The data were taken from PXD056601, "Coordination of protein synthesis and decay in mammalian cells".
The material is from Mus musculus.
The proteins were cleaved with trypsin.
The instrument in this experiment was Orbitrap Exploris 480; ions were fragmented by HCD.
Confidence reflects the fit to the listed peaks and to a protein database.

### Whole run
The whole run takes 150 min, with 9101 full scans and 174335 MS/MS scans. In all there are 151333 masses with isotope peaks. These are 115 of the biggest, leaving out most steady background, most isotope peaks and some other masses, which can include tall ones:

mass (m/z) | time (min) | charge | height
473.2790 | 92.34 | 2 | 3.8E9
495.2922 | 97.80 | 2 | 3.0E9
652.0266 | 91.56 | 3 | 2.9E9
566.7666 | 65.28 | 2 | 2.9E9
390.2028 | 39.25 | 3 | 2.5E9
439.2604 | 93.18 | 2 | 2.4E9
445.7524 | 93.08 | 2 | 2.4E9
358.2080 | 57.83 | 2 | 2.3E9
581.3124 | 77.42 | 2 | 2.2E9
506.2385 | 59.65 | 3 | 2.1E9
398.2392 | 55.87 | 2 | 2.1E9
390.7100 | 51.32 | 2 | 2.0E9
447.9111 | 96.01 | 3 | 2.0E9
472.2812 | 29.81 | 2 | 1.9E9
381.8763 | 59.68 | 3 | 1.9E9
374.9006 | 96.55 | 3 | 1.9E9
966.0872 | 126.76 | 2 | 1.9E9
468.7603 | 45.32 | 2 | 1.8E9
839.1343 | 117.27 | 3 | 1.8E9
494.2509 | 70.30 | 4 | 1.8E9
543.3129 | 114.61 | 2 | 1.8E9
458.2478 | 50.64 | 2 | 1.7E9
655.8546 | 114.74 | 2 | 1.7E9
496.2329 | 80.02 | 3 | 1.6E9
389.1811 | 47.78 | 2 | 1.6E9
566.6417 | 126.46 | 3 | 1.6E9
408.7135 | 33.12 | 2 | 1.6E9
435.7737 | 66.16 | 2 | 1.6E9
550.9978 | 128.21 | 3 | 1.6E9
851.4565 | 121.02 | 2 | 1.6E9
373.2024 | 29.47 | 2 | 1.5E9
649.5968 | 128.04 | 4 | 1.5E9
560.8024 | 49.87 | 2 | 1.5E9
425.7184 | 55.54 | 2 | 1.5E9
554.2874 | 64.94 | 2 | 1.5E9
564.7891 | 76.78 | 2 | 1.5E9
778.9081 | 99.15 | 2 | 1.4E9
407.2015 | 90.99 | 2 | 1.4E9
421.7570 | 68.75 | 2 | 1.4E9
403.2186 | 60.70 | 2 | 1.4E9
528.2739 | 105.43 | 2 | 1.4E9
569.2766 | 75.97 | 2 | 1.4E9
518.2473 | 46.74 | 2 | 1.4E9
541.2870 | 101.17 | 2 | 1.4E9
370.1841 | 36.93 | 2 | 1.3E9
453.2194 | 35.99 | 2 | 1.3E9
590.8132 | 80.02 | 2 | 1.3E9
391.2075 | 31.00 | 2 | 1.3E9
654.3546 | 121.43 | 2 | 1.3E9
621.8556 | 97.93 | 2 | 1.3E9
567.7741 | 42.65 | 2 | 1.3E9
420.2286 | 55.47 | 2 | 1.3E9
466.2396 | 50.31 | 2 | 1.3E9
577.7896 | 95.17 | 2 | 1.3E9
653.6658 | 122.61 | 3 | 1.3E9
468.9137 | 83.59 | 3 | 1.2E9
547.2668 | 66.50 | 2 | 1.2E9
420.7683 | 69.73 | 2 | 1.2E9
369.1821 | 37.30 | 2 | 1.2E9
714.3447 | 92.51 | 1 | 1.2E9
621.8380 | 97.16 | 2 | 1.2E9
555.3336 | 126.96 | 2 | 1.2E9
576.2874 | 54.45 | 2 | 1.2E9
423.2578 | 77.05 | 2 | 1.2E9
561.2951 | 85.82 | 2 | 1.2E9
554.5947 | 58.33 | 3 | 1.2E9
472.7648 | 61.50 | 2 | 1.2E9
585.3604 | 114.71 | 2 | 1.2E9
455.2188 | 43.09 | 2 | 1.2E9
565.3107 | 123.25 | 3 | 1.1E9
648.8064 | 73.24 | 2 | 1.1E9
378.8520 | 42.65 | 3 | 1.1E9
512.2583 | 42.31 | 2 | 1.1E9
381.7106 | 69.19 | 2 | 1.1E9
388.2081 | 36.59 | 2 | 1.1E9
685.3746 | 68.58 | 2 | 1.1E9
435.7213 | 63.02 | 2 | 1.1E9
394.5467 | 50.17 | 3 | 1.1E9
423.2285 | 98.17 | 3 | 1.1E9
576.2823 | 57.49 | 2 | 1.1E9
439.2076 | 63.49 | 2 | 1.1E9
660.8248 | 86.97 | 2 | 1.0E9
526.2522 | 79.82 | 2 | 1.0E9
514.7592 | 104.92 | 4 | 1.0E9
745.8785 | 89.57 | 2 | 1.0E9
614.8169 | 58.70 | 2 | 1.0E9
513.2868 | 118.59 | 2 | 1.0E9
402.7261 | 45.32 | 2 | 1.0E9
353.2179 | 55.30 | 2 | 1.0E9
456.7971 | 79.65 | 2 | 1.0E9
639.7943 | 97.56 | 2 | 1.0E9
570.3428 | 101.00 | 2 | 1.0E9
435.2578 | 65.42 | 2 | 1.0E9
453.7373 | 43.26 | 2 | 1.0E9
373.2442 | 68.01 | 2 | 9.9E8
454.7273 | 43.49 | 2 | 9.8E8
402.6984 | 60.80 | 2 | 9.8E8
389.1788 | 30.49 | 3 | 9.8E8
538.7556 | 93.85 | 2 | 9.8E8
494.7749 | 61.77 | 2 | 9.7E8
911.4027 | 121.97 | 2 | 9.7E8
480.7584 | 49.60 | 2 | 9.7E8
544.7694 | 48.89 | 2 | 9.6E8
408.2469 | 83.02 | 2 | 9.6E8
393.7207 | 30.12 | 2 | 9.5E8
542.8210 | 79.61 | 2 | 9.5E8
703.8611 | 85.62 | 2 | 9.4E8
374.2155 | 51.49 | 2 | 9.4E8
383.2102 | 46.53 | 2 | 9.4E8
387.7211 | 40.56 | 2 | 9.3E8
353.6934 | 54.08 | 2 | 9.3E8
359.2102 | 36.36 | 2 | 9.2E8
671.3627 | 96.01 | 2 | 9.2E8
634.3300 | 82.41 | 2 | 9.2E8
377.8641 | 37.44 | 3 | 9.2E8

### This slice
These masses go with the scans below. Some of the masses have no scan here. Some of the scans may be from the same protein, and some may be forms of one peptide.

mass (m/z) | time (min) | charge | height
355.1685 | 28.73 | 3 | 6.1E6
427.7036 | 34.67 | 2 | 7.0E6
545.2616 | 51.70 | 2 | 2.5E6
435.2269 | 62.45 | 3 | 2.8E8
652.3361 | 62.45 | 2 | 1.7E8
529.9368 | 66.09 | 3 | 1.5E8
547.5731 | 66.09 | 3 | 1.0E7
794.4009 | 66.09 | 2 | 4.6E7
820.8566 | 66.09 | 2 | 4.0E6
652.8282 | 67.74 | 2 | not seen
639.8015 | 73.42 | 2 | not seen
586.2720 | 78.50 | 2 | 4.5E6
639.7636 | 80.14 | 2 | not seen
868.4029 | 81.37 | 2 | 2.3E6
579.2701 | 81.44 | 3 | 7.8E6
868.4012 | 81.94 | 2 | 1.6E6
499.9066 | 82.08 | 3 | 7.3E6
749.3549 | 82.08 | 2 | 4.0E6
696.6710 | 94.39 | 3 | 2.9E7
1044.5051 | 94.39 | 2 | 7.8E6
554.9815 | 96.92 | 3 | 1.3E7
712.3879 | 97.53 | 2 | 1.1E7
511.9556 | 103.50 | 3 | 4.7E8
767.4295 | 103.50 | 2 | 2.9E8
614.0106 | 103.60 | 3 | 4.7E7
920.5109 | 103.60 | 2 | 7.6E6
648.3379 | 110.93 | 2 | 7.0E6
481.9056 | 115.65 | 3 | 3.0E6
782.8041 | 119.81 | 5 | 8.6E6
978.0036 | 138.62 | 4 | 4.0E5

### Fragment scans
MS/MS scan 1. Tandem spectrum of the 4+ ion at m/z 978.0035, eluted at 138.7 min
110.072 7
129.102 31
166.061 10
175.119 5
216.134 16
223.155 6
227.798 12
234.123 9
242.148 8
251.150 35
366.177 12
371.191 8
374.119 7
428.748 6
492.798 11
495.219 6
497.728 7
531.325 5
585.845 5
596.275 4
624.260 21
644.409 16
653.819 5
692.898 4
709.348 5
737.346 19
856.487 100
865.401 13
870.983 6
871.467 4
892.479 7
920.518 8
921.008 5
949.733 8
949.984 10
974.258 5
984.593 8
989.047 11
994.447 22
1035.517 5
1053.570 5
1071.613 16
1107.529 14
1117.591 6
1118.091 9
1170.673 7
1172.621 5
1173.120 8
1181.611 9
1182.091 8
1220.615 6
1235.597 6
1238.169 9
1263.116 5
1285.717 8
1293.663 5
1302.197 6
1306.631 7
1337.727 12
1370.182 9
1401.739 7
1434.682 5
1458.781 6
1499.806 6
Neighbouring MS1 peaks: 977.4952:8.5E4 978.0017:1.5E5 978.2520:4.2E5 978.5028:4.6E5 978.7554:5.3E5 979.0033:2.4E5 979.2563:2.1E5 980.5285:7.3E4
Labelled peaks: y1 = 175.119 | y5 = 531.325 | y6 = 644.409 | y8 = 856.487 | y8++ = 428.748 | y9 = 984.593 | y9++ = 492.798 | y10 = 1071.613 | y11 = 1170.673 | y11++ = 585.845 | y12 = 1285.717 | y13++ = 692.898 | y14 = 1499.806 | y16++ = 870.983 | y17++ = 920.518 | y18++ = 989.047 | y20++ = 1117.591 | y21++ = 1181.611 | y22++ = 1238.169 | y23++ = 1302.197 | y24++ = 1337.727 | y25++ = 1401.739 | y33++++ = 949.733 | b2 = 251.150 | b3 = 366.177 | b4 = 495.219 | b5 = 624.260 | b6 = 737.346 | b7 = 865.401 | b8 = 994.447 | b8++ = 497.728 | b9 = 1107.529 | b10 = 1235.597 | b11 = 1306.631 | b11++ = 653.819 | b12 = 1434.682 | b17++ = 1035.517 | b21++ = 1263.116 | b23++ = 1370.182 | y21-H2O++ = 1172.621 | y21-NH3++ = 1173.120 | y23-NH3++ = 1293.663 | a2 = 223.155 | a6 = 709.348 | internal-SK = 216.134 | internal-IQ = 242.148 | internal-EIQ = 371.191 | internal-DEE = 374.119 | imm(H) = 110.072 | y33++++ 13C = 949.984 | y20++ 13C = 1118.091
Suggested sequence: LHDEEIQELQAQIQEQHVQIDVDVSKPDLTAALR
Estimated probability: 99%
Source protein: Vimentin (Vim, P20152)

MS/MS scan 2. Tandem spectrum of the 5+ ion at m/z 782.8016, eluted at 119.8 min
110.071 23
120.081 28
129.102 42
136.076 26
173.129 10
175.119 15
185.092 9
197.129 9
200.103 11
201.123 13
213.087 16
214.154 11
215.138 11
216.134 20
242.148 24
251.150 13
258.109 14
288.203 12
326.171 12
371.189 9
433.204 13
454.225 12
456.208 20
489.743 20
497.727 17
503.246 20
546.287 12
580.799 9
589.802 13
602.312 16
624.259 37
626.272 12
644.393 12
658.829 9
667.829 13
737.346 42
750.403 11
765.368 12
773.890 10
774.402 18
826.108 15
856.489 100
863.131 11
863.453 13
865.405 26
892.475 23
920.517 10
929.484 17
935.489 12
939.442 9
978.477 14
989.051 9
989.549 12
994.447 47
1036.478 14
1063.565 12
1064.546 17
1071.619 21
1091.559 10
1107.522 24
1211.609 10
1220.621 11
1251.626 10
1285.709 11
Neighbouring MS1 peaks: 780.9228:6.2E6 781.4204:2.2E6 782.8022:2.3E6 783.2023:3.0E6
Labelled peaks: y1 = 175.119 | y2 = 288.203 | y8 = 856.489 | y10 = 1071.619 | y12 = 1285.709 | y14++ = 750.403 | y17++ = 920.517 | y18++ = 989.051 | b2 = 251.150 | b5 = 624.259 | b6 = 737.346 | b7 = 865.405 | b7++ = 433.204 | b8 = 994.447 | b8++ = 497.727 | b9 = 1107.522 | internal-PD-CO = 185.092 | internal-LT-H2O = 197.129 | internal-QA = 200.103 | internal-PD = 213.087 | internal-IQ-CO = 214.154 | internal-LT = 215.138 | internal-SK = 216.134 | internal-IQ = 242.148 | internal-QE = 258.109 | internal-PDL = 326.171 | imm(H) = 110.071 | y18++ 13C = 989.549
Suggested sequence: LHDEEIQELQAQIQEQHVQIDVDVSKPDLTAALR via the M+1 peak
Estimated probability: 25%
Alternatives: LHDEEIQELQAQIQ[Deamidated]EQHVQIDVDVSKPDLTAALR, 15%; LHDEEIQELQAQ[Deamidated]IQEQHVQIDVDVSKPDLTAALR, 15%; LHDEEIQELQAQIQEQ[Deamidated]HVQIDVDVSKPDLTAALR, 15%; something else, 30%
Source protein: Vimentin (Vim, P20152), if the peptide is right

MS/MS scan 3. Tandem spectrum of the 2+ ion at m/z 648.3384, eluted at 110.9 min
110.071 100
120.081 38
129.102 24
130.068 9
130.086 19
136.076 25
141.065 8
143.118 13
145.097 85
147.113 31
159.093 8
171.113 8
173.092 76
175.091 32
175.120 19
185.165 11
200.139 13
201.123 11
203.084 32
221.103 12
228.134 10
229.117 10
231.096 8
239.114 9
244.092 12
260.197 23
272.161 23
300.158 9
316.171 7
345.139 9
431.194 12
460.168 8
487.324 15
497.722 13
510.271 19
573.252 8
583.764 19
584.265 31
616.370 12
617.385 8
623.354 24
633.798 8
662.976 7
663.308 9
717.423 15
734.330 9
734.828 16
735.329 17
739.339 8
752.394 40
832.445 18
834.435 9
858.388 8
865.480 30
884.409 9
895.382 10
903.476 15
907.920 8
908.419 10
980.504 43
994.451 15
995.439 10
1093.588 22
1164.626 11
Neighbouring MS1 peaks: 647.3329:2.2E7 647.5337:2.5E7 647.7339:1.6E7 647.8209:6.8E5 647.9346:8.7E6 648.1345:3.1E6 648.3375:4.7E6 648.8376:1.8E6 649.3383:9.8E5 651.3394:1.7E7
Labelled peaks: y1 = 175.120 | y4 = 510.271 | y5 = 623.354 | y6 = 752.394 | y7 = 865.480 | y8 = 980.504 | y9 = 1093.588 | y10 = 1164.626 | b2 = 203.084 | b3 = 316.171 | b4 = 431.194 | a2 = 175.091 | internal-ALD = 300.158 | imm(Y) = 136.076
Suggested sequence: MALDIEIATYR
Estimated probability: 99%
Source protein: Vimentin (Vim, P20152) (or a close relative)
Likely also present: TAVIDHHNYDVSDLGQHTLIVADTENLLK [z=5] - y1 = 147.113 | b2 = 173.092 | y2 = 260.197 | b3 = 272.161 | y4 = 487.324 | y5 = 616.370 | y7 = 832.445 | y8 = 903.476

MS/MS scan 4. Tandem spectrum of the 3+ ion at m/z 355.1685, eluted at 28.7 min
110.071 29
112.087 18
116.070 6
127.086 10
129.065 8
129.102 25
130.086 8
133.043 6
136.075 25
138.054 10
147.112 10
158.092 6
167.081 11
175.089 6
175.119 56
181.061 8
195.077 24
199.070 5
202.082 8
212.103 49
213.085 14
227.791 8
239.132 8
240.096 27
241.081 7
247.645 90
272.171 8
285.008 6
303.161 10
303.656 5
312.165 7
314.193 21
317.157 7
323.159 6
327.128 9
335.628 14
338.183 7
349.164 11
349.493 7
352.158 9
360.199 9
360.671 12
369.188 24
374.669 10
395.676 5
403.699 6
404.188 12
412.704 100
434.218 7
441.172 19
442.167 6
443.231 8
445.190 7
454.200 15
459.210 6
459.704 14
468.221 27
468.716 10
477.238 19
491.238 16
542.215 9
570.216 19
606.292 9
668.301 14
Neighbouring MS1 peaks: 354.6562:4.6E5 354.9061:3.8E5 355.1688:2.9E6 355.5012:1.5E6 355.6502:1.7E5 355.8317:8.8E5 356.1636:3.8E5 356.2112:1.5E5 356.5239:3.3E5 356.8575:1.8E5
Labelled peaks: y1 = 175.119 | y3++ = 247.645 | y4++ = 312.165 | y5++ = 369.188 | y6++ = 412.704 | y7++ = 468.221 | b2 = 240.096 | b3 = 327.128 | b4 = 441.172 | b5 = 570.216 | b7++ = 445.190 | y1-NH3 = 158.092 | y2-NH3 = 314.193 | y3-NH3++ = 239.132 | y4-NH3 = 606.292 | y4-H2O++ = 303.161 | y4-NH3++ = 303.656 | y5-NH3++ = 360.671 | y6-H2O++ = 403.699 | y6-NH3++ = 404.188 | y7-H2O++ = 459.210 | y7-NH3++ = 459.704 | a2 = 212.103 | precursor-H2O+++ = 349.164 | precursor-NH3+++ = 349.493 | internal-E[Dehydrated]S-H2O = 181.061 | internal-E[Dehydrated]S = 199.070 | internal-SN = 202.082 | imm(R-NH3) = 112.087 | imm(Y) = 136.075
Suggested sequence: QE[Dehydrated]SNEYRR
Estimated probability: 45%
Alternatives: QES[Dehydrated]NEYRR, 40%; something else, 15%
Positional isomers that this scan does not fully resolve.
Source protein: Vimentin (Vim, P20152)

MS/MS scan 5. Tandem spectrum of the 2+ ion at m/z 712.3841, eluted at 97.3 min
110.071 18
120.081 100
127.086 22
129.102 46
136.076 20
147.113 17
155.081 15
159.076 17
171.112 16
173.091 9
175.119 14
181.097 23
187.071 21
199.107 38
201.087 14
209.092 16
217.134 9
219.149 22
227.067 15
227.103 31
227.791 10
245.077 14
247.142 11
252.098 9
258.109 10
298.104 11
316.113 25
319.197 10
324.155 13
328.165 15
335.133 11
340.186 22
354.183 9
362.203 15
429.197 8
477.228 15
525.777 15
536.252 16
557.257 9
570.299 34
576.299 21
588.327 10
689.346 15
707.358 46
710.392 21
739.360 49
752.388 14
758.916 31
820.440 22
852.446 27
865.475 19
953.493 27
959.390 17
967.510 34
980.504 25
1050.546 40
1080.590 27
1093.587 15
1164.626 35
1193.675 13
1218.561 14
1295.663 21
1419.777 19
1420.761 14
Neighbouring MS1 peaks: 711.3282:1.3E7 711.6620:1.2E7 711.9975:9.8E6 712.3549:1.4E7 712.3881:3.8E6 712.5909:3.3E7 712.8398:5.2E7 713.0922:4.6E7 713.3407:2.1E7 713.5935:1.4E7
Against scan 3, the neutral mass is about 128.09 Da heavier. Recurring here: scan 3's y1, y6, y7, y8, y9 and y10.
Labelled peaks: y1 = 175.119 | y6 = 752.388 | y7 = 865.475 | y8 = 980.504 | y9 = 1093.587 | y10 = 1164.626 | y11 = 1295.663 | imm(Y) = 136.076
Suggested sequence: KMALDIEIATYR
Estimated probability: 90%
Source protein: Vimentin (Vim, P20152) (or a close relative)

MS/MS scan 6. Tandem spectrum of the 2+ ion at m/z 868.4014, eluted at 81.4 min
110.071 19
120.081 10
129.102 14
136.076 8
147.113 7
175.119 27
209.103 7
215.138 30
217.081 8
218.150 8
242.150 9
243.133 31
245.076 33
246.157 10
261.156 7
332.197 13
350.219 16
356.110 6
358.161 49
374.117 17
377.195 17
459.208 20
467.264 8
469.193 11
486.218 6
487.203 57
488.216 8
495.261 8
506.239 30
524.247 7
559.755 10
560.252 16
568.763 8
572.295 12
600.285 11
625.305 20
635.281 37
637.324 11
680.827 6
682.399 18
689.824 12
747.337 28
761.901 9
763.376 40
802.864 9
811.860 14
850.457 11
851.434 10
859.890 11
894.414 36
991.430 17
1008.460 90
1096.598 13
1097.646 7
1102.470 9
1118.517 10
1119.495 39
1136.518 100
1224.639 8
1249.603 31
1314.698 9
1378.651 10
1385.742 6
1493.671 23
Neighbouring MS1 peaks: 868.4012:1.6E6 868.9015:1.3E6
Labelled peaks: y1 = 175.119 | y2 = 246.157 | y3 = 377.195 | y4 = 506.239 | y5 = 635.281 | y6 = 763.376 | y7 = 894.414 | y8 = 1008.460 | y9 = 1136.518 | y9++ = 568.763 | y10 = 1249.603 | y10++ = 625.305 | y11 = 1378.651 | y11++ = 689.824 | y12 = 1493.671 | y12++ = 747.337 | y13++ = 811.860 | b2 = 243.133 | b3 = 358.161 | b4 = 487.203 | b5 = 600.285 | y8-NH3 = 991.430 | y9-H2O = 1118.517 | y9-NH3 = 1119.495 | y9-H2O++ = 559.755 | y9-NH3++ = 560.252 | y11-H2O++ = 680.827 | b4-H2O = 469.193 | a2 = 215.138 | a4 = 459.208 | a5 = 572.295 | precursor-NH3++ = 859.890 | internal-Q[Deamidated]D-CO = 217.081 | internal-IQ = 242.150 | internal-Q[Deamidated]D = 245.076 | internal-Q[Deamidated]DE-H2O = 356.110 | internal-Q[Deamidated]DE = 374.117 | internal-DEIQ = 486.218
Suggested sequence: LQ[Deamidated]DEIQNMKEEMAR
Estimated probability: 99%
Source protein: Vimentin (Vim, P20152)

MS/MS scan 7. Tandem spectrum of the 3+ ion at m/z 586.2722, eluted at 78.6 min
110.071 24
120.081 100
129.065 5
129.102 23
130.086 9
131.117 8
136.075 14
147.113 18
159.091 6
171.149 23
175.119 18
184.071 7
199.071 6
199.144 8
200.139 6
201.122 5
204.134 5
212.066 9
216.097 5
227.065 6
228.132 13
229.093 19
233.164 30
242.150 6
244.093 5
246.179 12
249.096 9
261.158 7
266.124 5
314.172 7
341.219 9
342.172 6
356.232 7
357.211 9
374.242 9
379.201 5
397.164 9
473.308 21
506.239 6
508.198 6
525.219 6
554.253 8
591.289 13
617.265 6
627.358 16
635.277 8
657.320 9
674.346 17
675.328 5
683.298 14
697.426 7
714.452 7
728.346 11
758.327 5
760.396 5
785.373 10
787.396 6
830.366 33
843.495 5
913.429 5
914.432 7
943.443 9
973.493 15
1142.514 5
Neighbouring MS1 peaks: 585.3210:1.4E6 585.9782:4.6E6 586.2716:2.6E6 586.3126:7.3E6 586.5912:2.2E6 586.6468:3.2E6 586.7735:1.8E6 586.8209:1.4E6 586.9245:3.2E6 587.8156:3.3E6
Labelled peaks: y1 = 175.119 | y4 = 506.239 | y5 = 635.277 | y12++ = 758.327 | b2 = 242.150 | b4 = 508.198 | y5-H2O = 617.265
Suggested sequence: LQDEIQNMKEEMAR plus a sodium ion in place of a proton (+21.982 Da), site not determined
Estimated probability: 40%
Alternatives: something else, 60%
Source protein: Vimentin (Vim, P20152), if the peptide is right

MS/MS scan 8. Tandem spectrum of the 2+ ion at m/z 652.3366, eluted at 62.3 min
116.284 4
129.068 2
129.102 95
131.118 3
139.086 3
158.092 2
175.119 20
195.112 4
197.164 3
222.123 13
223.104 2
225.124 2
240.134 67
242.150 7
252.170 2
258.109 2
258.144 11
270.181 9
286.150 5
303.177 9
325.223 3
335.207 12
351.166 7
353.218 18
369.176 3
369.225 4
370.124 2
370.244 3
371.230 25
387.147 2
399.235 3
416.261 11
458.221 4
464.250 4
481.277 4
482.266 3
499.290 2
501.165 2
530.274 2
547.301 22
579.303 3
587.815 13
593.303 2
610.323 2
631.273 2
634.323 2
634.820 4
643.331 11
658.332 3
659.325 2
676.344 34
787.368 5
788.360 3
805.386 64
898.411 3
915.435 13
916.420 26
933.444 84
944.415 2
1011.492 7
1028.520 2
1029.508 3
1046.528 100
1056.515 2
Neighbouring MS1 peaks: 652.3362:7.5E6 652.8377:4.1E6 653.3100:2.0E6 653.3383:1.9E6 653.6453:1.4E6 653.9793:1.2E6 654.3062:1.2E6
Labelled peaks: y1 = 175.119 | y2 = 303.177 | y3 = 416.261 | y4 = 547.301 | y5 = 676.344 | y6 = 805.386 | y7 = 933.444 | y8 = 1046.528 | y9++ = 587.815 | b2 = 258.144 | b3 = 371.230 | b4 = 499.290 | y1-NH3 = 158.092 | y2-NH3 = 286.150 | y3-NH3 = 399.235 | y4-NH3 = 530.274 | y5-H2O = 658.332 | y6-NH3 = 788.360 | y7-H2O = 915.435 | y7-NH3 = 916.420 | y7-H2O++ = 458.221 | y8-H2O = 1028.520 | y8-NH3 = 1029.508 | y9-NH3++ = 579.303 | b2-H2O = 240.134 | b3-H2O = 353.218 | b4-H2O = 481.277 | b5-H2O = 610.323 | precursor-H2O++ = 643.331 | internal-LQ = 242.150 | internal-QE = 258.109 | internal-KLQ = 370.244
Suggested sequence: EKLQEEMLQR
Estimated probability: 99%
Source protein: Vimentin (Vim, P20152)

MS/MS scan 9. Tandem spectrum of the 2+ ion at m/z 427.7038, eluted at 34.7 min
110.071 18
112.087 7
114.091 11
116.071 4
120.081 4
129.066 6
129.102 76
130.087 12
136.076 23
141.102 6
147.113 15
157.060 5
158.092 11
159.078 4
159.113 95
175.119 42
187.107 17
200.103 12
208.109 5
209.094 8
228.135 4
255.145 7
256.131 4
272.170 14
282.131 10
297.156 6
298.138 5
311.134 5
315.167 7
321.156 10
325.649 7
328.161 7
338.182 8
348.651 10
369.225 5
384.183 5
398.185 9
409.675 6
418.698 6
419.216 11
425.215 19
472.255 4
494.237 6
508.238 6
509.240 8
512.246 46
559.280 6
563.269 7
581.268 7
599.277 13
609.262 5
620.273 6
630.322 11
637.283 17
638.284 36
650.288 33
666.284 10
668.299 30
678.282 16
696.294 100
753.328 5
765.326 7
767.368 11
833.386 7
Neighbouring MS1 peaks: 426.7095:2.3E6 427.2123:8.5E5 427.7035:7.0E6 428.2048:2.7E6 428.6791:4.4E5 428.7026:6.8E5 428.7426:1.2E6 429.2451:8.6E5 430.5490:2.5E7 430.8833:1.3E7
Labelled peaks: y1 = 175.119 | y2 = 338.182 | y3 = 425.215 | y4 = 512.246 | y5 = 599.277 | y6 = 668.299 | y7 = 767.368 | y7++ = 384.183 | b2 = 187.107 | b3 = 256.131 | y1-NH3 = 158.092 | y2-NH3 = 321.156 | y4-H2O = 494.237 | y5-H2O = 581.268 | y6-H2O = 650.288 | y6-H2O++ = 325.649 | a2 = 159.113 | a3 = 228.135 | precursor-H2O++ = 418.698 | internal-S[Dehydrated]S-CO = 129.066 | internal-S[Dehydrated]S = 157.060 | imm(R-NH3) = 112.087 | imm(Y) = 136.076
Suggested sequence: SVS[Dehydrated]SSSYR
Estimated probability: 85%
Alternatives: SVSS[Dehydrated]SSYR, 5%
Positional isomers that this scan does not fully resolve.
Source protein: Vimentin (Vim, P20152)

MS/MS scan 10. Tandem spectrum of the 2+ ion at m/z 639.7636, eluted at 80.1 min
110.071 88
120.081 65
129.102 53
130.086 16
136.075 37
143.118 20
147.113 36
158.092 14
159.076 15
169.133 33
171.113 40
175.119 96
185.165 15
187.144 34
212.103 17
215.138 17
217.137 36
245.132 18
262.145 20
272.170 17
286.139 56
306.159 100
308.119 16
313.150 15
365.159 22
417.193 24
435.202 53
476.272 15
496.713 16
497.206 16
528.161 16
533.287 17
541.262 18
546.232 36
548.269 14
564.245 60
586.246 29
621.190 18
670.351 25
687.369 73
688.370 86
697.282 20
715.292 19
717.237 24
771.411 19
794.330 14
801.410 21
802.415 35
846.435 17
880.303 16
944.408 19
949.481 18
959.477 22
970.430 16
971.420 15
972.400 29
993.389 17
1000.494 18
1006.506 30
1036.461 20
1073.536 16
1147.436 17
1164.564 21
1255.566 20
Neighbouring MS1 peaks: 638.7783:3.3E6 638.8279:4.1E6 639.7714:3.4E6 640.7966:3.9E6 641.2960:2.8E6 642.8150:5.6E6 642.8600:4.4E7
Labelled peaks: y1 = 175.119 | y2 = 306.159 | y3 = 435.202 | y4 = 564.245 | y5 = 717.237 | y6 = 880.303 | y7 = 993.389 | y7++ = 497.206 | b2 = 171.113 | b3 = 286.139 | b6 = 715.292 | y1-NH3 = 158.092 | y3-H2O = 417.193 | y4-H2O = 546.232 | y9-H2O = 1147.436 | b6-H2O = 697.282 | a2 = 143.118 | imm(Y) = 136.075
Suggested sequence: LGDLYEEEMR with an aluminium ion in place of three protons (+23.958 Da) (unlocalised)
Estimated probability: 90%
Source protein: Vimentin (Vim, P20152)

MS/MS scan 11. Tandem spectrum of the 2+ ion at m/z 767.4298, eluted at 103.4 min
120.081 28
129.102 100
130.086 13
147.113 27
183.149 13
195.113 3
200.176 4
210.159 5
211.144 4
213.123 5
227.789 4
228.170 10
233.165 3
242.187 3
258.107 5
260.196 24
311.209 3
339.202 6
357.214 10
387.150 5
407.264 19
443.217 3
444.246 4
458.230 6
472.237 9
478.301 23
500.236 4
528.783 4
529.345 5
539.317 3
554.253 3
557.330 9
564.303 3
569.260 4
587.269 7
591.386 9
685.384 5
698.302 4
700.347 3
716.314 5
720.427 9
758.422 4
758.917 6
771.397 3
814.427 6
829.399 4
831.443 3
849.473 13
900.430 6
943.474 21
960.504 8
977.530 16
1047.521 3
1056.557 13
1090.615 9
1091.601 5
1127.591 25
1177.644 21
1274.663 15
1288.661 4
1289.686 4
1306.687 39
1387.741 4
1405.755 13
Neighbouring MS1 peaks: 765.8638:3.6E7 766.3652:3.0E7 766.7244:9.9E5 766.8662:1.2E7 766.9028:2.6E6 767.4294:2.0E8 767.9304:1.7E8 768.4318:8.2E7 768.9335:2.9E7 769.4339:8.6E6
Labelled peaks: y1 = 147.113 | y2 = 260.196 | y3 = 407.264 | y4 = 478.301 | y5 = 591.386 | y6 = 720.427 | y7 = 849.473 | y8 = 977.530 | y9 = 1090.615 | y10 = 1177.644 | y11 = 1306.687 | y12 = 1405.755 | b2 = 228.170 | b3 = 357.214 | b4 = 444.246 | b5 = 557.330 | b6 = 685.384 | b7 = 814.427 | b8 = 943.474 | b8++ = 472.237 | b9 = 1056.557 | b9++ = 528.783 | b10 = 1127.591 | b10++ = 564.303 | b11 = 1274.663 | b12 = 1387.741 | y1-H2O = 129.102 | y1-NH3 = 130.086 | y2-H2O = 242.187 | y8-NH3 = 960.504 | y11-H2O = 1288.661 | b2-H2O = 210.159 | b2-NH3 = 211.144 | b3-H2O = 339.202 | b5-H2O = 539.317 | a2 = 200.176 | precursor-H2O++ = 758.422 | precursor-NH3++ = 758.917 | internal-QE = 258.107 | internal-QEE = 387.150 | internal-LQEE = 500.236 | imm(F) = 120.081
Suggested sequence: KVESLQEEIAFLK
Estimated probability: 99%
Source protein: Vimentin (Vim, P20152)

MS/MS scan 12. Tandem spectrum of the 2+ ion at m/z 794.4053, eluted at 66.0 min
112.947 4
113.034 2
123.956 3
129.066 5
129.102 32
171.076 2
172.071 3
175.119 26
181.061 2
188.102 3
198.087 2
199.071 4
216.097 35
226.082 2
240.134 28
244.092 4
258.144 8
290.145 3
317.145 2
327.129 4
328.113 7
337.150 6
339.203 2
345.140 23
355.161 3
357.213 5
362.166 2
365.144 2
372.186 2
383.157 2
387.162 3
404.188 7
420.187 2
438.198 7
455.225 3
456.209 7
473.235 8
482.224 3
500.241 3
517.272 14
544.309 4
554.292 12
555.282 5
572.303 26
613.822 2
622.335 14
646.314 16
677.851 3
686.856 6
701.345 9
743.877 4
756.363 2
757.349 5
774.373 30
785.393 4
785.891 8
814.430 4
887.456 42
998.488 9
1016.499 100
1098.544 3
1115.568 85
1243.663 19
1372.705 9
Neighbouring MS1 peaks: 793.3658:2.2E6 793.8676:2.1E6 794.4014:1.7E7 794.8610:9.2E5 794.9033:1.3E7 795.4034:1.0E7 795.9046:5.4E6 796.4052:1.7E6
Labelled peaks: y1 = 175.119 | y2 = 290.145 | y3 = 404.188 | y4 = 517.272 | y5 = 646.314 | y6 = 774.373 | y7 = 887.456 | y8 = 1016.499 | y9 = 1115.568 | y10 = 1243.663 | y10++ = 622.335 | y11 = 1372.705 | y11++ = 686.856 | y12++ = 743.877 | b2 = 216.097 | b3 = 345.140 | b4 = 473.235 | b5 = 572.303 | b6 = 701.345 | b7 = 814.430 | y3-NH3 = 387.162 | y4-NH3 = 500.241 | y6-H2O = 756.363 | y6-NH3 = 757.349 | y8-H2O = 998.488 | y9-NH3 = 1098.544 | y10-NH3++ = 613.822 | y11-H2O++ = 677.851 | b2-H2O = 198.087 | b2-NH3 = 199.071 | b3-H2O = 327.129 | b3-NH3 = 328.113 | b4-H2O = 455.225 | b4-NH3 = 456.209 | b5-H2O = 554.292 | b5-NH3 = 555.282 | a2 = 188.102 | a3 = 317.145 | a5 = 544.309 | precursor-H2O++ = 785.393 | precursor-NH3++ = 785.891 | internal-NE-H2O = 226.082 | internal-EK-H2O = 240.134 | internal-NE = 244.092 | internal-EK = 258.144 | internal-EKV-H2O = 339.203 | internal-EKV = 357.213 | internal-NEK = 372.186
Suggested sequence: TNEKVELQELNDR
Estimated probability: 99%
Source protein: Vimentin (Vim, P20152) (or a close relative)

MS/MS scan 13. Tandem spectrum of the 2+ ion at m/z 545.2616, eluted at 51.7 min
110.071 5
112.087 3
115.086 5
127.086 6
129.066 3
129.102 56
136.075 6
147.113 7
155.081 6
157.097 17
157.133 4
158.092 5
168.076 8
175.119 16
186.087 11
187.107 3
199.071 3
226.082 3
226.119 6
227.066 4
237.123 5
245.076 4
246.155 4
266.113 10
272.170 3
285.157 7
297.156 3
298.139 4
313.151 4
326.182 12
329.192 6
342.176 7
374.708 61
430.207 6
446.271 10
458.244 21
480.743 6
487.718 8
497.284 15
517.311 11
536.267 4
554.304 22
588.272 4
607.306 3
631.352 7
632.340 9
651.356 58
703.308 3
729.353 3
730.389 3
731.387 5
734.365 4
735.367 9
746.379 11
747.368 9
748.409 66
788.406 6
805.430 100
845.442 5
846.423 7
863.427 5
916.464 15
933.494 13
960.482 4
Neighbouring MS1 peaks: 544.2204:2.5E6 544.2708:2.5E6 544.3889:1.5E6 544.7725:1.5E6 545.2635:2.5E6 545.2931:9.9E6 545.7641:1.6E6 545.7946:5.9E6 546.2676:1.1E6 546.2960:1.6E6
Labelled peaks: y1 = 175.119 | y2 = 246.155 | y4 = 446.271 | y5 = 517.311 | y6 = 631.352 | y7 = 746.379 | y8 = 845.442 | y9 = 960.482 | y9++ = 480.743 | b2 = 245.076 | y1-NH3 = 158.092 | y7-NH3 = 729.353 | b2-H2O = 227.066 | precursor-H2O++ = 536.267 | imm(R-NH3) = 112.087
Suggested sequence: Q[Deamidated]DVDNASLAR
Estimated probability: 85%
Alternatives: something else, 15%
Source protein: Vimentin (Vim, P20152)

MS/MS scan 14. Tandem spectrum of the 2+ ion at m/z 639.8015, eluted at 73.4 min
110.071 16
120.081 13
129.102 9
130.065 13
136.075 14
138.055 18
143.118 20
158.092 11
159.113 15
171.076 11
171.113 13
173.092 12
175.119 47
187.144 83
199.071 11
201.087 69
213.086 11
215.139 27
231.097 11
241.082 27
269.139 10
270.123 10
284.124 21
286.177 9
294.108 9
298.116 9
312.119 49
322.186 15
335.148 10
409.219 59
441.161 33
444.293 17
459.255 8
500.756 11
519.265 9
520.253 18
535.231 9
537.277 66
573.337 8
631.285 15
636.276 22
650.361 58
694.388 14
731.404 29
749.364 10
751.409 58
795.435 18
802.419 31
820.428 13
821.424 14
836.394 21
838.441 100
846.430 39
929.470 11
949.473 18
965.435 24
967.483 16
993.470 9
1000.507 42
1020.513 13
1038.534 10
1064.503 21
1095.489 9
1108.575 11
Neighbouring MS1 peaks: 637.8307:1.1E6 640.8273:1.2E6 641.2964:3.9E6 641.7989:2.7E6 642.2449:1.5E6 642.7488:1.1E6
Labelled peaks: y1 = 175.119 | y2 = 322.186 | y3 = 409.219 | y4 = 537.277 | y5 = 650.361 | y6 = 751.409 | y7 = 838.441 | y8 = 967.483 | b2 = 241.082 | b3 = 312.119 | b4 = 441.161 | y1-NH3 = 158.092 | y4-H2O = 519.265 | y4-NH3 = 520.253 | y7-H2O = 820.428 | y8-H2O = 949.473 | y9-H2O = 1020.513 | b3-H2O = 294.108 | a2 = 213.086 | a3 = 284.124 | precursor-NH3++ = 631.285 | internal-AE-CO = 173.092 | internal-TL-CO = 187.144 | internal-AE = 201.087 | internal-TL = 215.139 | imm(F) = 120.081
Suggested sequence: EE[Dehydrated]AESTLQSFR
Estimated probability: 45%
Alternatives: E[Dehydrated]EAESTLQSFR, 45%; something else, 10%
Positional isomers that this scan does not fully resolve.
Source protein: Vimentin (Vim, P20152)

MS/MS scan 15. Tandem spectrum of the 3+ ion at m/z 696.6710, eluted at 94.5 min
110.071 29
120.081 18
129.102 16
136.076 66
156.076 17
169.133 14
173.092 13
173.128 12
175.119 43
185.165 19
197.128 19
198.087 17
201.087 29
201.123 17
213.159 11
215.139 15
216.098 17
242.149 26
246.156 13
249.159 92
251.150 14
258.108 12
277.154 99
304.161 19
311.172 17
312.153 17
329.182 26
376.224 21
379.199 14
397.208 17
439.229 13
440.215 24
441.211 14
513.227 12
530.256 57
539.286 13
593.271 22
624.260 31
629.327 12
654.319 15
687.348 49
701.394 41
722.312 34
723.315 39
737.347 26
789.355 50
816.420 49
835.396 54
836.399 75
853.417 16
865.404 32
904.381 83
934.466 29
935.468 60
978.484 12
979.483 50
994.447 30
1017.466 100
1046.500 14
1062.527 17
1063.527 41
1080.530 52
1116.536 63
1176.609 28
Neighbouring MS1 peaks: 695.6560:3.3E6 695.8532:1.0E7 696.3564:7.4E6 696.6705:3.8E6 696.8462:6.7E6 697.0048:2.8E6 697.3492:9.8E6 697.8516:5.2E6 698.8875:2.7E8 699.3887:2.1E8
Compared with scan 1, this peptide measures about 1820.99 Da lighter. The peaks in common include scan 1's b2, b5, b6, b7 and b8.
Labelled peaks: y1 = 156.076 | y5 = 654.319 | y7 = 853.417 | b2 = 251.150 | b5 = 624.260 | b6 = 737.347 | b7 = 865.404 | b8 = 994.447 | y3-H2O++ = 198.087 | imm(H) = 110.071
Suggested sequence: LHDEEIQELQAQIQEQH
Estimated probability: 90%
Source protein: Vimentin (Vim, P20152)

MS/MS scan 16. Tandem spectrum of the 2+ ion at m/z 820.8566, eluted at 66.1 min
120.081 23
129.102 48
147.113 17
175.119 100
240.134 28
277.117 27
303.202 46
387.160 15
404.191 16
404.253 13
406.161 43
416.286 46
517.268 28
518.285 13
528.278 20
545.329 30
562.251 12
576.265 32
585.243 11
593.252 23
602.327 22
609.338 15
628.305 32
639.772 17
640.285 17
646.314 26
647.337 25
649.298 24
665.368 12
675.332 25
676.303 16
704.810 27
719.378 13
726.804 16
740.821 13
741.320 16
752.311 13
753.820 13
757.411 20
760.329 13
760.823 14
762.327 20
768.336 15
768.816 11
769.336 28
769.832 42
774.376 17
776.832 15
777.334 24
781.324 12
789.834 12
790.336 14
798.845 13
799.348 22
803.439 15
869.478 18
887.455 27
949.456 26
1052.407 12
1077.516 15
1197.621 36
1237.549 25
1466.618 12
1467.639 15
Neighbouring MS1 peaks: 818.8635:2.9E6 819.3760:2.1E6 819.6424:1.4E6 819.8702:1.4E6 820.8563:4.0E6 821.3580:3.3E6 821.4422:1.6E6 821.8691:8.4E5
Compared with scan 12, this peptide measures about 52.90 Da heavier. Recurring here: scan 12's y1, y3, y4, y5, y6 and y7.
Labelled peaks: y1 = 175.119 | y3 = 404.191 | y4 = 517.268 | y5 = 646.314 | y6 = 774.376 | y7 = 887.455 | b10 = 1237.549 | b12 = 1466.618 | y3-NH3 = 387.160 | y5-H2O = 628.305 | y11-NH3++ = 704.810
Suggested sequence: TNEKVELQELNDR and an iron(III) ion in place of three protons (+52.911 Da), position not fixed by the fragments
Estimated probability: 90%
Source protein: Vimentin (Vim, P20152) (or a close relative)

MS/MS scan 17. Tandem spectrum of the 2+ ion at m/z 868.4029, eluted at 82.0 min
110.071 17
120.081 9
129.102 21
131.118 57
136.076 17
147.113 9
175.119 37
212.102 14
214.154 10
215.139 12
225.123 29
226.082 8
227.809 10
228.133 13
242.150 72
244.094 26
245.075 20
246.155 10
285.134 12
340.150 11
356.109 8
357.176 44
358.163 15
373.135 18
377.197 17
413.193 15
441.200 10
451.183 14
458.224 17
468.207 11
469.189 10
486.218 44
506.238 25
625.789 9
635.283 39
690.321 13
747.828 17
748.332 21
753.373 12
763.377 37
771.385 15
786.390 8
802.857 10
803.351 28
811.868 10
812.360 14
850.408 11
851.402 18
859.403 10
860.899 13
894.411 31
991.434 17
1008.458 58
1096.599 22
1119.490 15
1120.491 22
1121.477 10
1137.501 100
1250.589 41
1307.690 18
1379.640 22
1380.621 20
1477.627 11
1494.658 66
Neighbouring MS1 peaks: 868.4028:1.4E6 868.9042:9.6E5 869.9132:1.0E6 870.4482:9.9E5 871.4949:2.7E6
The same precursor as scan 6. A modification may sit on another residue here, which would move the fragments between the two sites. Recurring here: scan 6's y2, y3, y4, y5, y6, y7, y8 and y13++.
Labelled peaks: y1 = 175.119 | y2 = 246.155 | y3 = 377.197 | y4 = 506.238 | y5 = 635.283 | y6 = 763.377 | y7 = 894.411 | y8 = 1008.458 | y9 = 1137.501 | y10 = 1250.589 | y10++ = 625.789 | y11 = 1379.640 | y11++ = 690.321 | y12 = 1494.658 | y12++ = 747.828 | y13++ = 811.868 | b2 = 242.150 | b3 = 357.176 | b4 = 486.218 | y8-NH3 = 991.434 | y9-H2O = 1119.490 | y9-NH3 = 1120.491 | y12-NH3 = 1477.627 | y13-H2O++ = 802.857 | y13-NH3++ = 803.351 | b2-NH3 = 225.123 | b3-NH3 = 340.150 | b4-H2O = 468.207 | b4-NH3 = 469.189 | a2 = 214.154 | a4 = 458.224 | precursor-H2O++ = 859.403 | internal-QD = 244.094 | internal-DE = 245.075 | internal-DEI = 358.163 | internal-QDE = 373.135 | y12++ 13C = 748.332
Suggested sequence: LQDEIQ[Deamidated]NMKEEMAR
Estimated probability: 99%
Source protein: Vimentin (Vim, P20152)

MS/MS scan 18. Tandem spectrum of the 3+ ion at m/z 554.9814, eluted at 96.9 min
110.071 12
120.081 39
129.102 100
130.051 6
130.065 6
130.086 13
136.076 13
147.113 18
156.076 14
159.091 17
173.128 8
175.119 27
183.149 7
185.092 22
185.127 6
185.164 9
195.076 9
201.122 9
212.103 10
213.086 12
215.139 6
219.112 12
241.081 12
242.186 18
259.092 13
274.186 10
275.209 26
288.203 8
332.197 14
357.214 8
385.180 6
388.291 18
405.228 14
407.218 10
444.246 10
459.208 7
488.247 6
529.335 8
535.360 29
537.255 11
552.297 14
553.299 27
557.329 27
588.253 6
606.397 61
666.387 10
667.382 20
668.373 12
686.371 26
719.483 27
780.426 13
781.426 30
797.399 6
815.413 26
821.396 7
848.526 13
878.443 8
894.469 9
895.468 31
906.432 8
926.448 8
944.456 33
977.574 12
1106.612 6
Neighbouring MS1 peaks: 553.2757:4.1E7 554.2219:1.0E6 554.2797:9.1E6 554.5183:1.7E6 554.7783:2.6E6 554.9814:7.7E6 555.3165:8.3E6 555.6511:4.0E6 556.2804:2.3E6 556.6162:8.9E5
Relative to scan 11, this peptide measures about 129.08 Da heavier. Recurring here: that scan's b3, b4, b5 and y1. Moved by the same mass: scan 11's y8 to 1106.612 (y9 here).
Labelled peaks: y1 = 147.113 | y2 = 275.209 | y3 = 388.291 | y4 = 535.360 | y5 = 606.397 | y6 = 719.483 | y7 = 848.526 | y8 = 977.574 | y9 = 1106.612 | b3 = 357.214 | b4 = 444.246 | b5 = 557.329 | b6 = 686.371 | b7 = 815.413 | b8 = 944.456 | y1-H2O = 129.102 | y1-NH3 = 130.086 | b7-H2O = 797.399 | b8-H2O = 926.448 | a5 = 529.335 | internal-SL-CO = 173.128 | internal-IA = 185.127 | internal-SL = 201.122 | internal-AF = 219.112 | internal-Q[Deamidated]E-H2O = 241.081 | internal-LK = 242.186 | internal-Q[Deamidated]E = 259.092 | internal-IAF = 332.197 | internal-ESLQ[Deamidated] = 459.208 | imm(F) = 120.081
Suggested sequence: KVESLQ[Deamidated]EEIAFLKK
Estimated probability: 99%
Source protein: Vimentin (Vim, P20152)

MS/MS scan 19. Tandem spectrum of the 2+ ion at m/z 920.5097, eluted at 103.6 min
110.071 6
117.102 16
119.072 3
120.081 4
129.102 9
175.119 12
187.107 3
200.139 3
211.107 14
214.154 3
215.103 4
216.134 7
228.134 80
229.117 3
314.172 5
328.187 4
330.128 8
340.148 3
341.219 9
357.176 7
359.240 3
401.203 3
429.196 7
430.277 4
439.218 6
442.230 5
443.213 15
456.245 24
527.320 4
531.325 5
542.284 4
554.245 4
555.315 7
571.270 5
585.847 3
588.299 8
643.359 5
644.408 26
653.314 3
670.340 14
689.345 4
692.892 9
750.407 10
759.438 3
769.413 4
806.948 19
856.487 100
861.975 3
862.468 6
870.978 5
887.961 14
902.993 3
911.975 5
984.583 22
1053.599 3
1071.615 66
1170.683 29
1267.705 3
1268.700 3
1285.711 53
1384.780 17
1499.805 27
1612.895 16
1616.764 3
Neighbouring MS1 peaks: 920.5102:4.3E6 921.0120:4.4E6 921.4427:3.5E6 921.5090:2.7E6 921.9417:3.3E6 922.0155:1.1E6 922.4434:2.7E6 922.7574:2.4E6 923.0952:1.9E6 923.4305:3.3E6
Relative to scan 1, this peptide measures about 2068.98 Da lighter. The peaks in common include scan 1's y9, y10, y11, y11++, y12, y13++, y14 and y16++.
Labelled peaks: y1 = 175.119 | y3 = 359.240 | y4 = 430.277 | y5 = 531.325 | y6 = 644.408 | y7 = 759.438 | y8 = 856.487 | y9 = 984.583 | y10 = 1071.615 | y11 = 1170.683 | y11++ = 585.847 | y12 = 1285.711 | y12++ = 643.359 | y13 = 1384.780 | y13++ = 692.892 | y14 = 1499.805 | y14++ = 750.407 | y15 = 1612.895 | y15++ = 806.948 | y16++ = 870.978 | b2 = 228.134 | b3 = 341.219 | b4 = 456.245 | b5 = 555.315 | b6 = 670.340 | b7 = 769.413 | y10-H2O = 1053.599 | y12-H2O = 1267.705 | y16-H2O++ = 861.975 | y16-NH3++ = 862.468 | b2-NH3 = 211.107 | b4-NH3 = 439.218 | b6-NH3 = 653.314 | a2 = 200.139 | a5 = 527.320 | internal-VS = 187.107 | internal-DV = 215.103 | internal-SK = 216.134 | internal-ID = 229.117 | internal-VDV = 314.172 | internal-IDV = 328.187 | internal-DVD = 330.128 | internal-QID = 357.176 | internal-VDVS = 401.203 | internal-DVDV = 429.196 | internal-IDVD = 443.213 | y12-H2O 13C = 1268.700
Suggested sequence: VQIDVDVSKPDLTAALR
Estimated probability: 99%
Source protein: Vimentin (Vim, P20152)

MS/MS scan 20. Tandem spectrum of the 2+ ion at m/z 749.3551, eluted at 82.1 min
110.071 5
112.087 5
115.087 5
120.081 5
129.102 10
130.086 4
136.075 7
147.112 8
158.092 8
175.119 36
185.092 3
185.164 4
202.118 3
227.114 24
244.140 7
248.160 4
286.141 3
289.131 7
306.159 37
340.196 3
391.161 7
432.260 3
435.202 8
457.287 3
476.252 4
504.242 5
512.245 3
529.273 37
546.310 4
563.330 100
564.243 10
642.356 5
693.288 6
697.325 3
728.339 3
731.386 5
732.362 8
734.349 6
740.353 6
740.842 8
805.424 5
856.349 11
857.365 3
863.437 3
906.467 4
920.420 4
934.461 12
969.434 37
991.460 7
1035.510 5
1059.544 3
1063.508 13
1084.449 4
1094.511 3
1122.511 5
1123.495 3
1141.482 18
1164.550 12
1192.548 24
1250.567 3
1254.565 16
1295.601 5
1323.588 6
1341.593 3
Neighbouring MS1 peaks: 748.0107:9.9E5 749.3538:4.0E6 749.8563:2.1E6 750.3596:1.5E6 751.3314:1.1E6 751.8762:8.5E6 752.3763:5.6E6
Against scan 10, the neutral mass is about 219.18 Da heavier. Shared peaks include scan 10's y1, y2, y3 and y4. Shifted by that mass: that scan's b6 to 934.461 (b8 here).
Labelled peaks: y1 = 175.119 | y2 = 306.159 | y3 = 435.202 | y4 = 564.243 | y5 = 693.288 | y6 = 856.349 | y7 = 969.434 | y9 = 1141.482 | y10 = 1254.565 | b2 = 244.140 | b5 = 529.273 | b6 = 642.356 | b7 = 805.424 | b8 = 934.461 | b9 = 1063.508 | b10 = 1192.548 | b11 = 1323.588 | y1-NH3 = 158.092 | y2-NH3 = 289.131 | y11-NH3++ = 697.325 | b2-NH3 = 227.114 | b3-NH3 = 340.196 | b5-NH3 = 512.245 | a8 = 906.467 | a9 = 1035.510 | a10 = 1164.550 | a11 = 1295.601 | precursor-H2O++ = 740.353 | precursor-NH3++ = 740.842 | internal-LGD = 286.141 | imm(R-NH3) = 112.087 | imm(Y) = 136.075
Suggested sequence: SRLGDLYEEEMR
Estimated probability: 99%
Source protein: Vimentin (Vim, P20152)

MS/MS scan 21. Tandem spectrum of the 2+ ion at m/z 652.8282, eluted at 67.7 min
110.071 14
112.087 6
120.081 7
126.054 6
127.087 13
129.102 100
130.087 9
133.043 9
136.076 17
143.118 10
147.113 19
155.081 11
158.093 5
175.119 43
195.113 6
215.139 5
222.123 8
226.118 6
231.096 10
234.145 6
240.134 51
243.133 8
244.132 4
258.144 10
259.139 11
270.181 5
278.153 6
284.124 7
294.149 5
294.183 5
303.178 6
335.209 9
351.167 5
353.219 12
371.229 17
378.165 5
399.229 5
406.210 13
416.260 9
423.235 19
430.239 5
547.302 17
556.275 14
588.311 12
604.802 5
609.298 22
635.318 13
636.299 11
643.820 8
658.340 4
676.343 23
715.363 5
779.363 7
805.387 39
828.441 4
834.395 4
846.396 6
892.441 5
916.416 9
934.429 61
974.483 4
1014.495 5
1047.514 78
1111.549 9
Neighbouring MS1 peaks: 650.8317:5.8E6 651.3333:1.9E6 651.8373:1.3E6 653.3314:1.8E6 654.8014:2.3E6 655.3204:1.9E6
Compared with scan 8, this peptide measures about 0.98 Da heavier. The peaks in common include that scan's b2, b3, y1, y2, y3, y4, y5 and y6. Shifted by that mass, divided by the ion's charge: scan 8's y7 to 934.429, y8 to 1047.514, y9++ to 588.311.
Labelled peaks: y1 = 175.119 | y2 = 303.178 | y3 = 416.260 | y4 = 547.302 | y5 = 676.343 | y6 = 805.387 | y7 = 934.429 | y8 = 1047.514 | y9++ = 588.311 | b2 = 258.144 | b3 = 371.229 | y1-NH3 = 158.093 | y5-H2O = 658.340 | y7-H2O = 916.416 | b2-H2O = 240.134 | b3-H2O = 353.219 | precursor-H2O++ = 643.820 | internal-LQ[Deamidated]-CO = 215.139 | internal-LQ[Deamidated] = 243.133 | imm(R-NH3) = 112.087
Suggested sequence: EKLQ[Deamidated]EEMLQR
Estimated probability: 99%
Source protein: Vimentin (Vim, P20152)

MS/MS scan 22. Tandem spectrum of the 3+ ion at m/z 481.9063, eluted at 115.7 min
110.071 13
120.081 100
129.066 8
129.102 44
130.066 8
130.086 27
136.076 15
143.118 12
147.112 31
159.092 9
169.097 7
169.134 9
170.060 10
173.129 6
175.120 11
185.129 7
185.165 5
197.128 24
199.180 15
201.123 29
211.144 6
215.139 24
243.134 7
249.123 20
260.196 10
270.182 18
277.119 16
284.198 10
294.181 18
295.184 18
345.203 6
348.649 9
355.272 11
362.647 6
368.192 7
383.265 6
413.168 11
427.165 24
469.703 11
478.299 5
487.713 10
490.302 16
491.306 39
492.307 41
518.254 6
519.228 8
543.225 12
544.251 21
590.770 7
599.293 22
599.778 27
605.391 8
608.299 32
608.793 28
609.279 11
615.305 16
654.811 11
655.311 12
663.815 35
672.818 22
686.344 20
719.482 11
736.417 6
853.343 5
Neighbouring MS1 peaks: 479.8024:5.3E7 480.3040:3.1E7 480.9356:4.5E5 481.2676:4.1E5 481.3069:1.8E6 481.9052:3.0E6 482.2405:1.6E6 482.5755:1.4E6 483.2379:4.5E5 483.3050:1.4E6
Relative to scan 11, the neutral mass is about 90.15 Da lighter. Shared peaks include scan 11's y1, y2 and y4.
Labelled peaks: y1 = 147.112 | y2 = 260.196 | y4 = 478.299 | y10++ = 608.299 | y11++ = 672.818 | y1-H2O = 129.102 | y1-NH3 = 130.086 | y10-H2O++ = 599.293 | y10-NH3++ = 599.778 | y11-H2O++ = 663.815 | a2 = 201.123 | imm(F) = 120.081
Suggested sequence: VESLQEEIAFLK with a calcium ion in place of two protons (+37.947 Da) (unlocalised)
Estimated probability: 90%
Source protein: Vimentin (Vim, P20152)

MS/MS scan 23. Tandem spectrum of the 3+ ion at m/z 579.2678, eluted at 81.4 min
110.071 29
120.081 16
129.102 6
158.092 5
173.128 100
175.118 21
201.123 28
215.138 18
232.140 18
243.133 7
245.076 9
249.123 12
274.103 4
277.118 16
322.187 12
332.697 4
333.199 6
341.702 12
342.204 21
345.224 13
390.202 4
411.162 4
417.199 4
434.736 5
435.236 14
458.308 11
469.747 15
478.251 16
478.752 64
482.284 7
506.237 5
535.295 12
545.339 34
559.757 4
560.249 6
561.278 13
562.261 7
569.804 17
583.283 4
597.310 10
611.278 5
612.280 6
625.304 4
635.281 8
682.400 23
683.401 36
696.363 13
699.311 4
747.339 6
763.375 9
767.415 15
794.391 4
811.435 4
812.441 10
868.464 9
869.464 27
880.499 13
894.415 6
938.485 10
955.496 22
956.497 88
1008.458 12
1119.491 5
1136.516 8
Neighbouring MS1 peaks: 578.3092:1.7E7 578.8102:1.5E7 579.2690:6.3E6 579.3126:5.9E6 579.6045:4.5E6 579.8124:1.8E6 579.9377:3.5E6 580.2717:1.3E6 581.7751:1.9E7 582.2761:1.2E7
The same neutral mass as scan 6, in a different charge state and at about the same time. The peaks in common include scan 6's y4, y5, y6, y7, y8, y9, y10++ and y12++.
Labelled peaks: y1 = 175.118 | y4 = 506.237 | y5 = 635.281 | y6 = 763.375 | y7 = 894.415 | y8 = 1008.458 | y9 = 1136.516 | y10++ = 625.304 | y12++ = 747.339 | b2 = 243.133 | y1-NH3 = 158.092 | y9-NH3 = 1119.491 | y9-H2O++ = 559.757 | y9-NH3++ = 560.249 | a2 = 215.138
Suggested sequence: LQ[Deamidated]DEIQNMKEEMAR
Estimated probability: 90%
Source protein: Vimentin (Vim, P20152)

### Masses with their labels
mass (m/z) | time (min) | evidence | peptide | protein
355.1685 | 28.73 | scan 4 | QE[Dehydrated]SNEYRR (site uncertain) | Vim
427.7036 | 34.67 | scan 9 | SVS[Dehydrated]SSSYR (site uncertain) | Vim
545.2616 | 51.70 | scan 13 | Q[Deamidated]DVDNASLAR | Vim
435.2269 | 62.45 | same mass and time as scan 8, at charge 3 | EKLQEEMLQR | Vim
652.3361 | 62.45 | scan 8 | EKLQEEMLQR | Vim
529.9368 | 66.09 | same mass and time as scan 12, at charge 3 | TNEKVELQELNDR | Vim (or a close relative)
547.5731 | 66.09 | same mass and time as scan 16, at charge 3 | TNEKVELQELNDR plus an iron(III) ion in place of three protons (+52.911 Da), site not determined | Vim (or a close relative)
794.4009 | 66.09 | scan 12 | TNEKVELQELNDR | Vim (or a close relative)
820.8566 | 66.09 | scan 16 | TNEKVELQELNDR with an iron(III) ion in place of three protons (+52.911 Da) (unlocalised) | Vim (or a close relative)
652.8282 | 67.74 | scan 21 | EKLQ[Deamidated]EEMLQR | Vim
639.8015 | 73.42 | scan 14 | EE[Dehydrated]AESTLQSFR (site uncertain) | Vim
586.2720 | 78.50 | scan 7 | LQDEIQNMKEEMAR with a sodium ion in place of a proton (+21.982 Da); the site is not settled (only a guess) | Vim, if the peptide is right
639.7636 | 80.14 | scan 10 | LGDLYEEEMR and an aluminium ion in place of three protons (+23.958 Da), position not fixed by the fragments | Vim
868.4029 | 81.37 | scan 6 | LQ[Deamidated]DEIQNMKEEMAR | Vim
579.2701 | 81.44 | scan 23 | LQ[Deamidated]DEIQNMKEEMAR | Vim
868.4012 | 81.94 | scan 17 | LQDEIQ[Deamidated]NMKEEMAR | Vim
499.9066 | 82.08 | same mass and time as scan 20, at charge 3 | SRLGDLYEEEMR | Vim
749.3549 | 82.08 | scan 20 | SRLGDLYEEEMR | Vim
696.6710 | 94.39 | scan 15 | LHDEEIQELQAQIQEQH | Vim
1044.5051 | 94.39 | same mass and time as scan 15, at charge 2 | LHDEEIQELQAQIQEQH | Vim
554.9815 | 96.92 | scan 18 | KVESLQ[Deamidated]EEIAFLKK | Vim
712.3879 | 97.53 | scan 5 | KMALDIEIATYR | Vim (or a close relative)
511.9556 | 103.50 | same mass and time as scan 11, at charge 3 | KVESLQEEIAFLK | Vim
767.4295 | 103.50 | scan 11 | KVESLQEEIAFLK | Vim
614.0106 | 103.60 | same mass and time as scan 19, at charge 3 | VQIDVDVSKPDLTAALR | Vim
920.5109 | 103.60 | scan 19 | VQIDVDVSKPDLTAALR | Vim
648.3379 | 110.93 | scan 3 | MALDIEIATYR | Vim (or a close relative)
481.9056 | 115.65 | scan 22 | VESLQEEIAFLK plus a calcium ion in place of two protons (+37.947 Da), site not determined | Vim
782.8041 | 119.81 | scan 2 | LHDEEIQELQAQIQEQHVQIDVDVSKPDLTAALR via the M+1 peak (only a guess) | Vim, if the peptide is right
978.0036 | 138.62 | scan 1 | LHDEEIQELQAQIQEQHVQIDVDVSKPDLTAALR | Vim

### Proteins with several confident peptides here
- Scans 1, 3, 4, 5, 6, 8, 9, 10, 11, 12, 13, 14, 15, 16, 17, 18, 19, 20, 21, 22 and 23: 17 peptides of Vimentin (Vim, P20152). These scans cover residues 5-12, 101-113, 144-155, 187-217, 223-270, 314-321, 365-378 and 390-401 of its 466 residues. 3 of the peptides could also come from a close relative. Scans 2 and 7 may belong here too.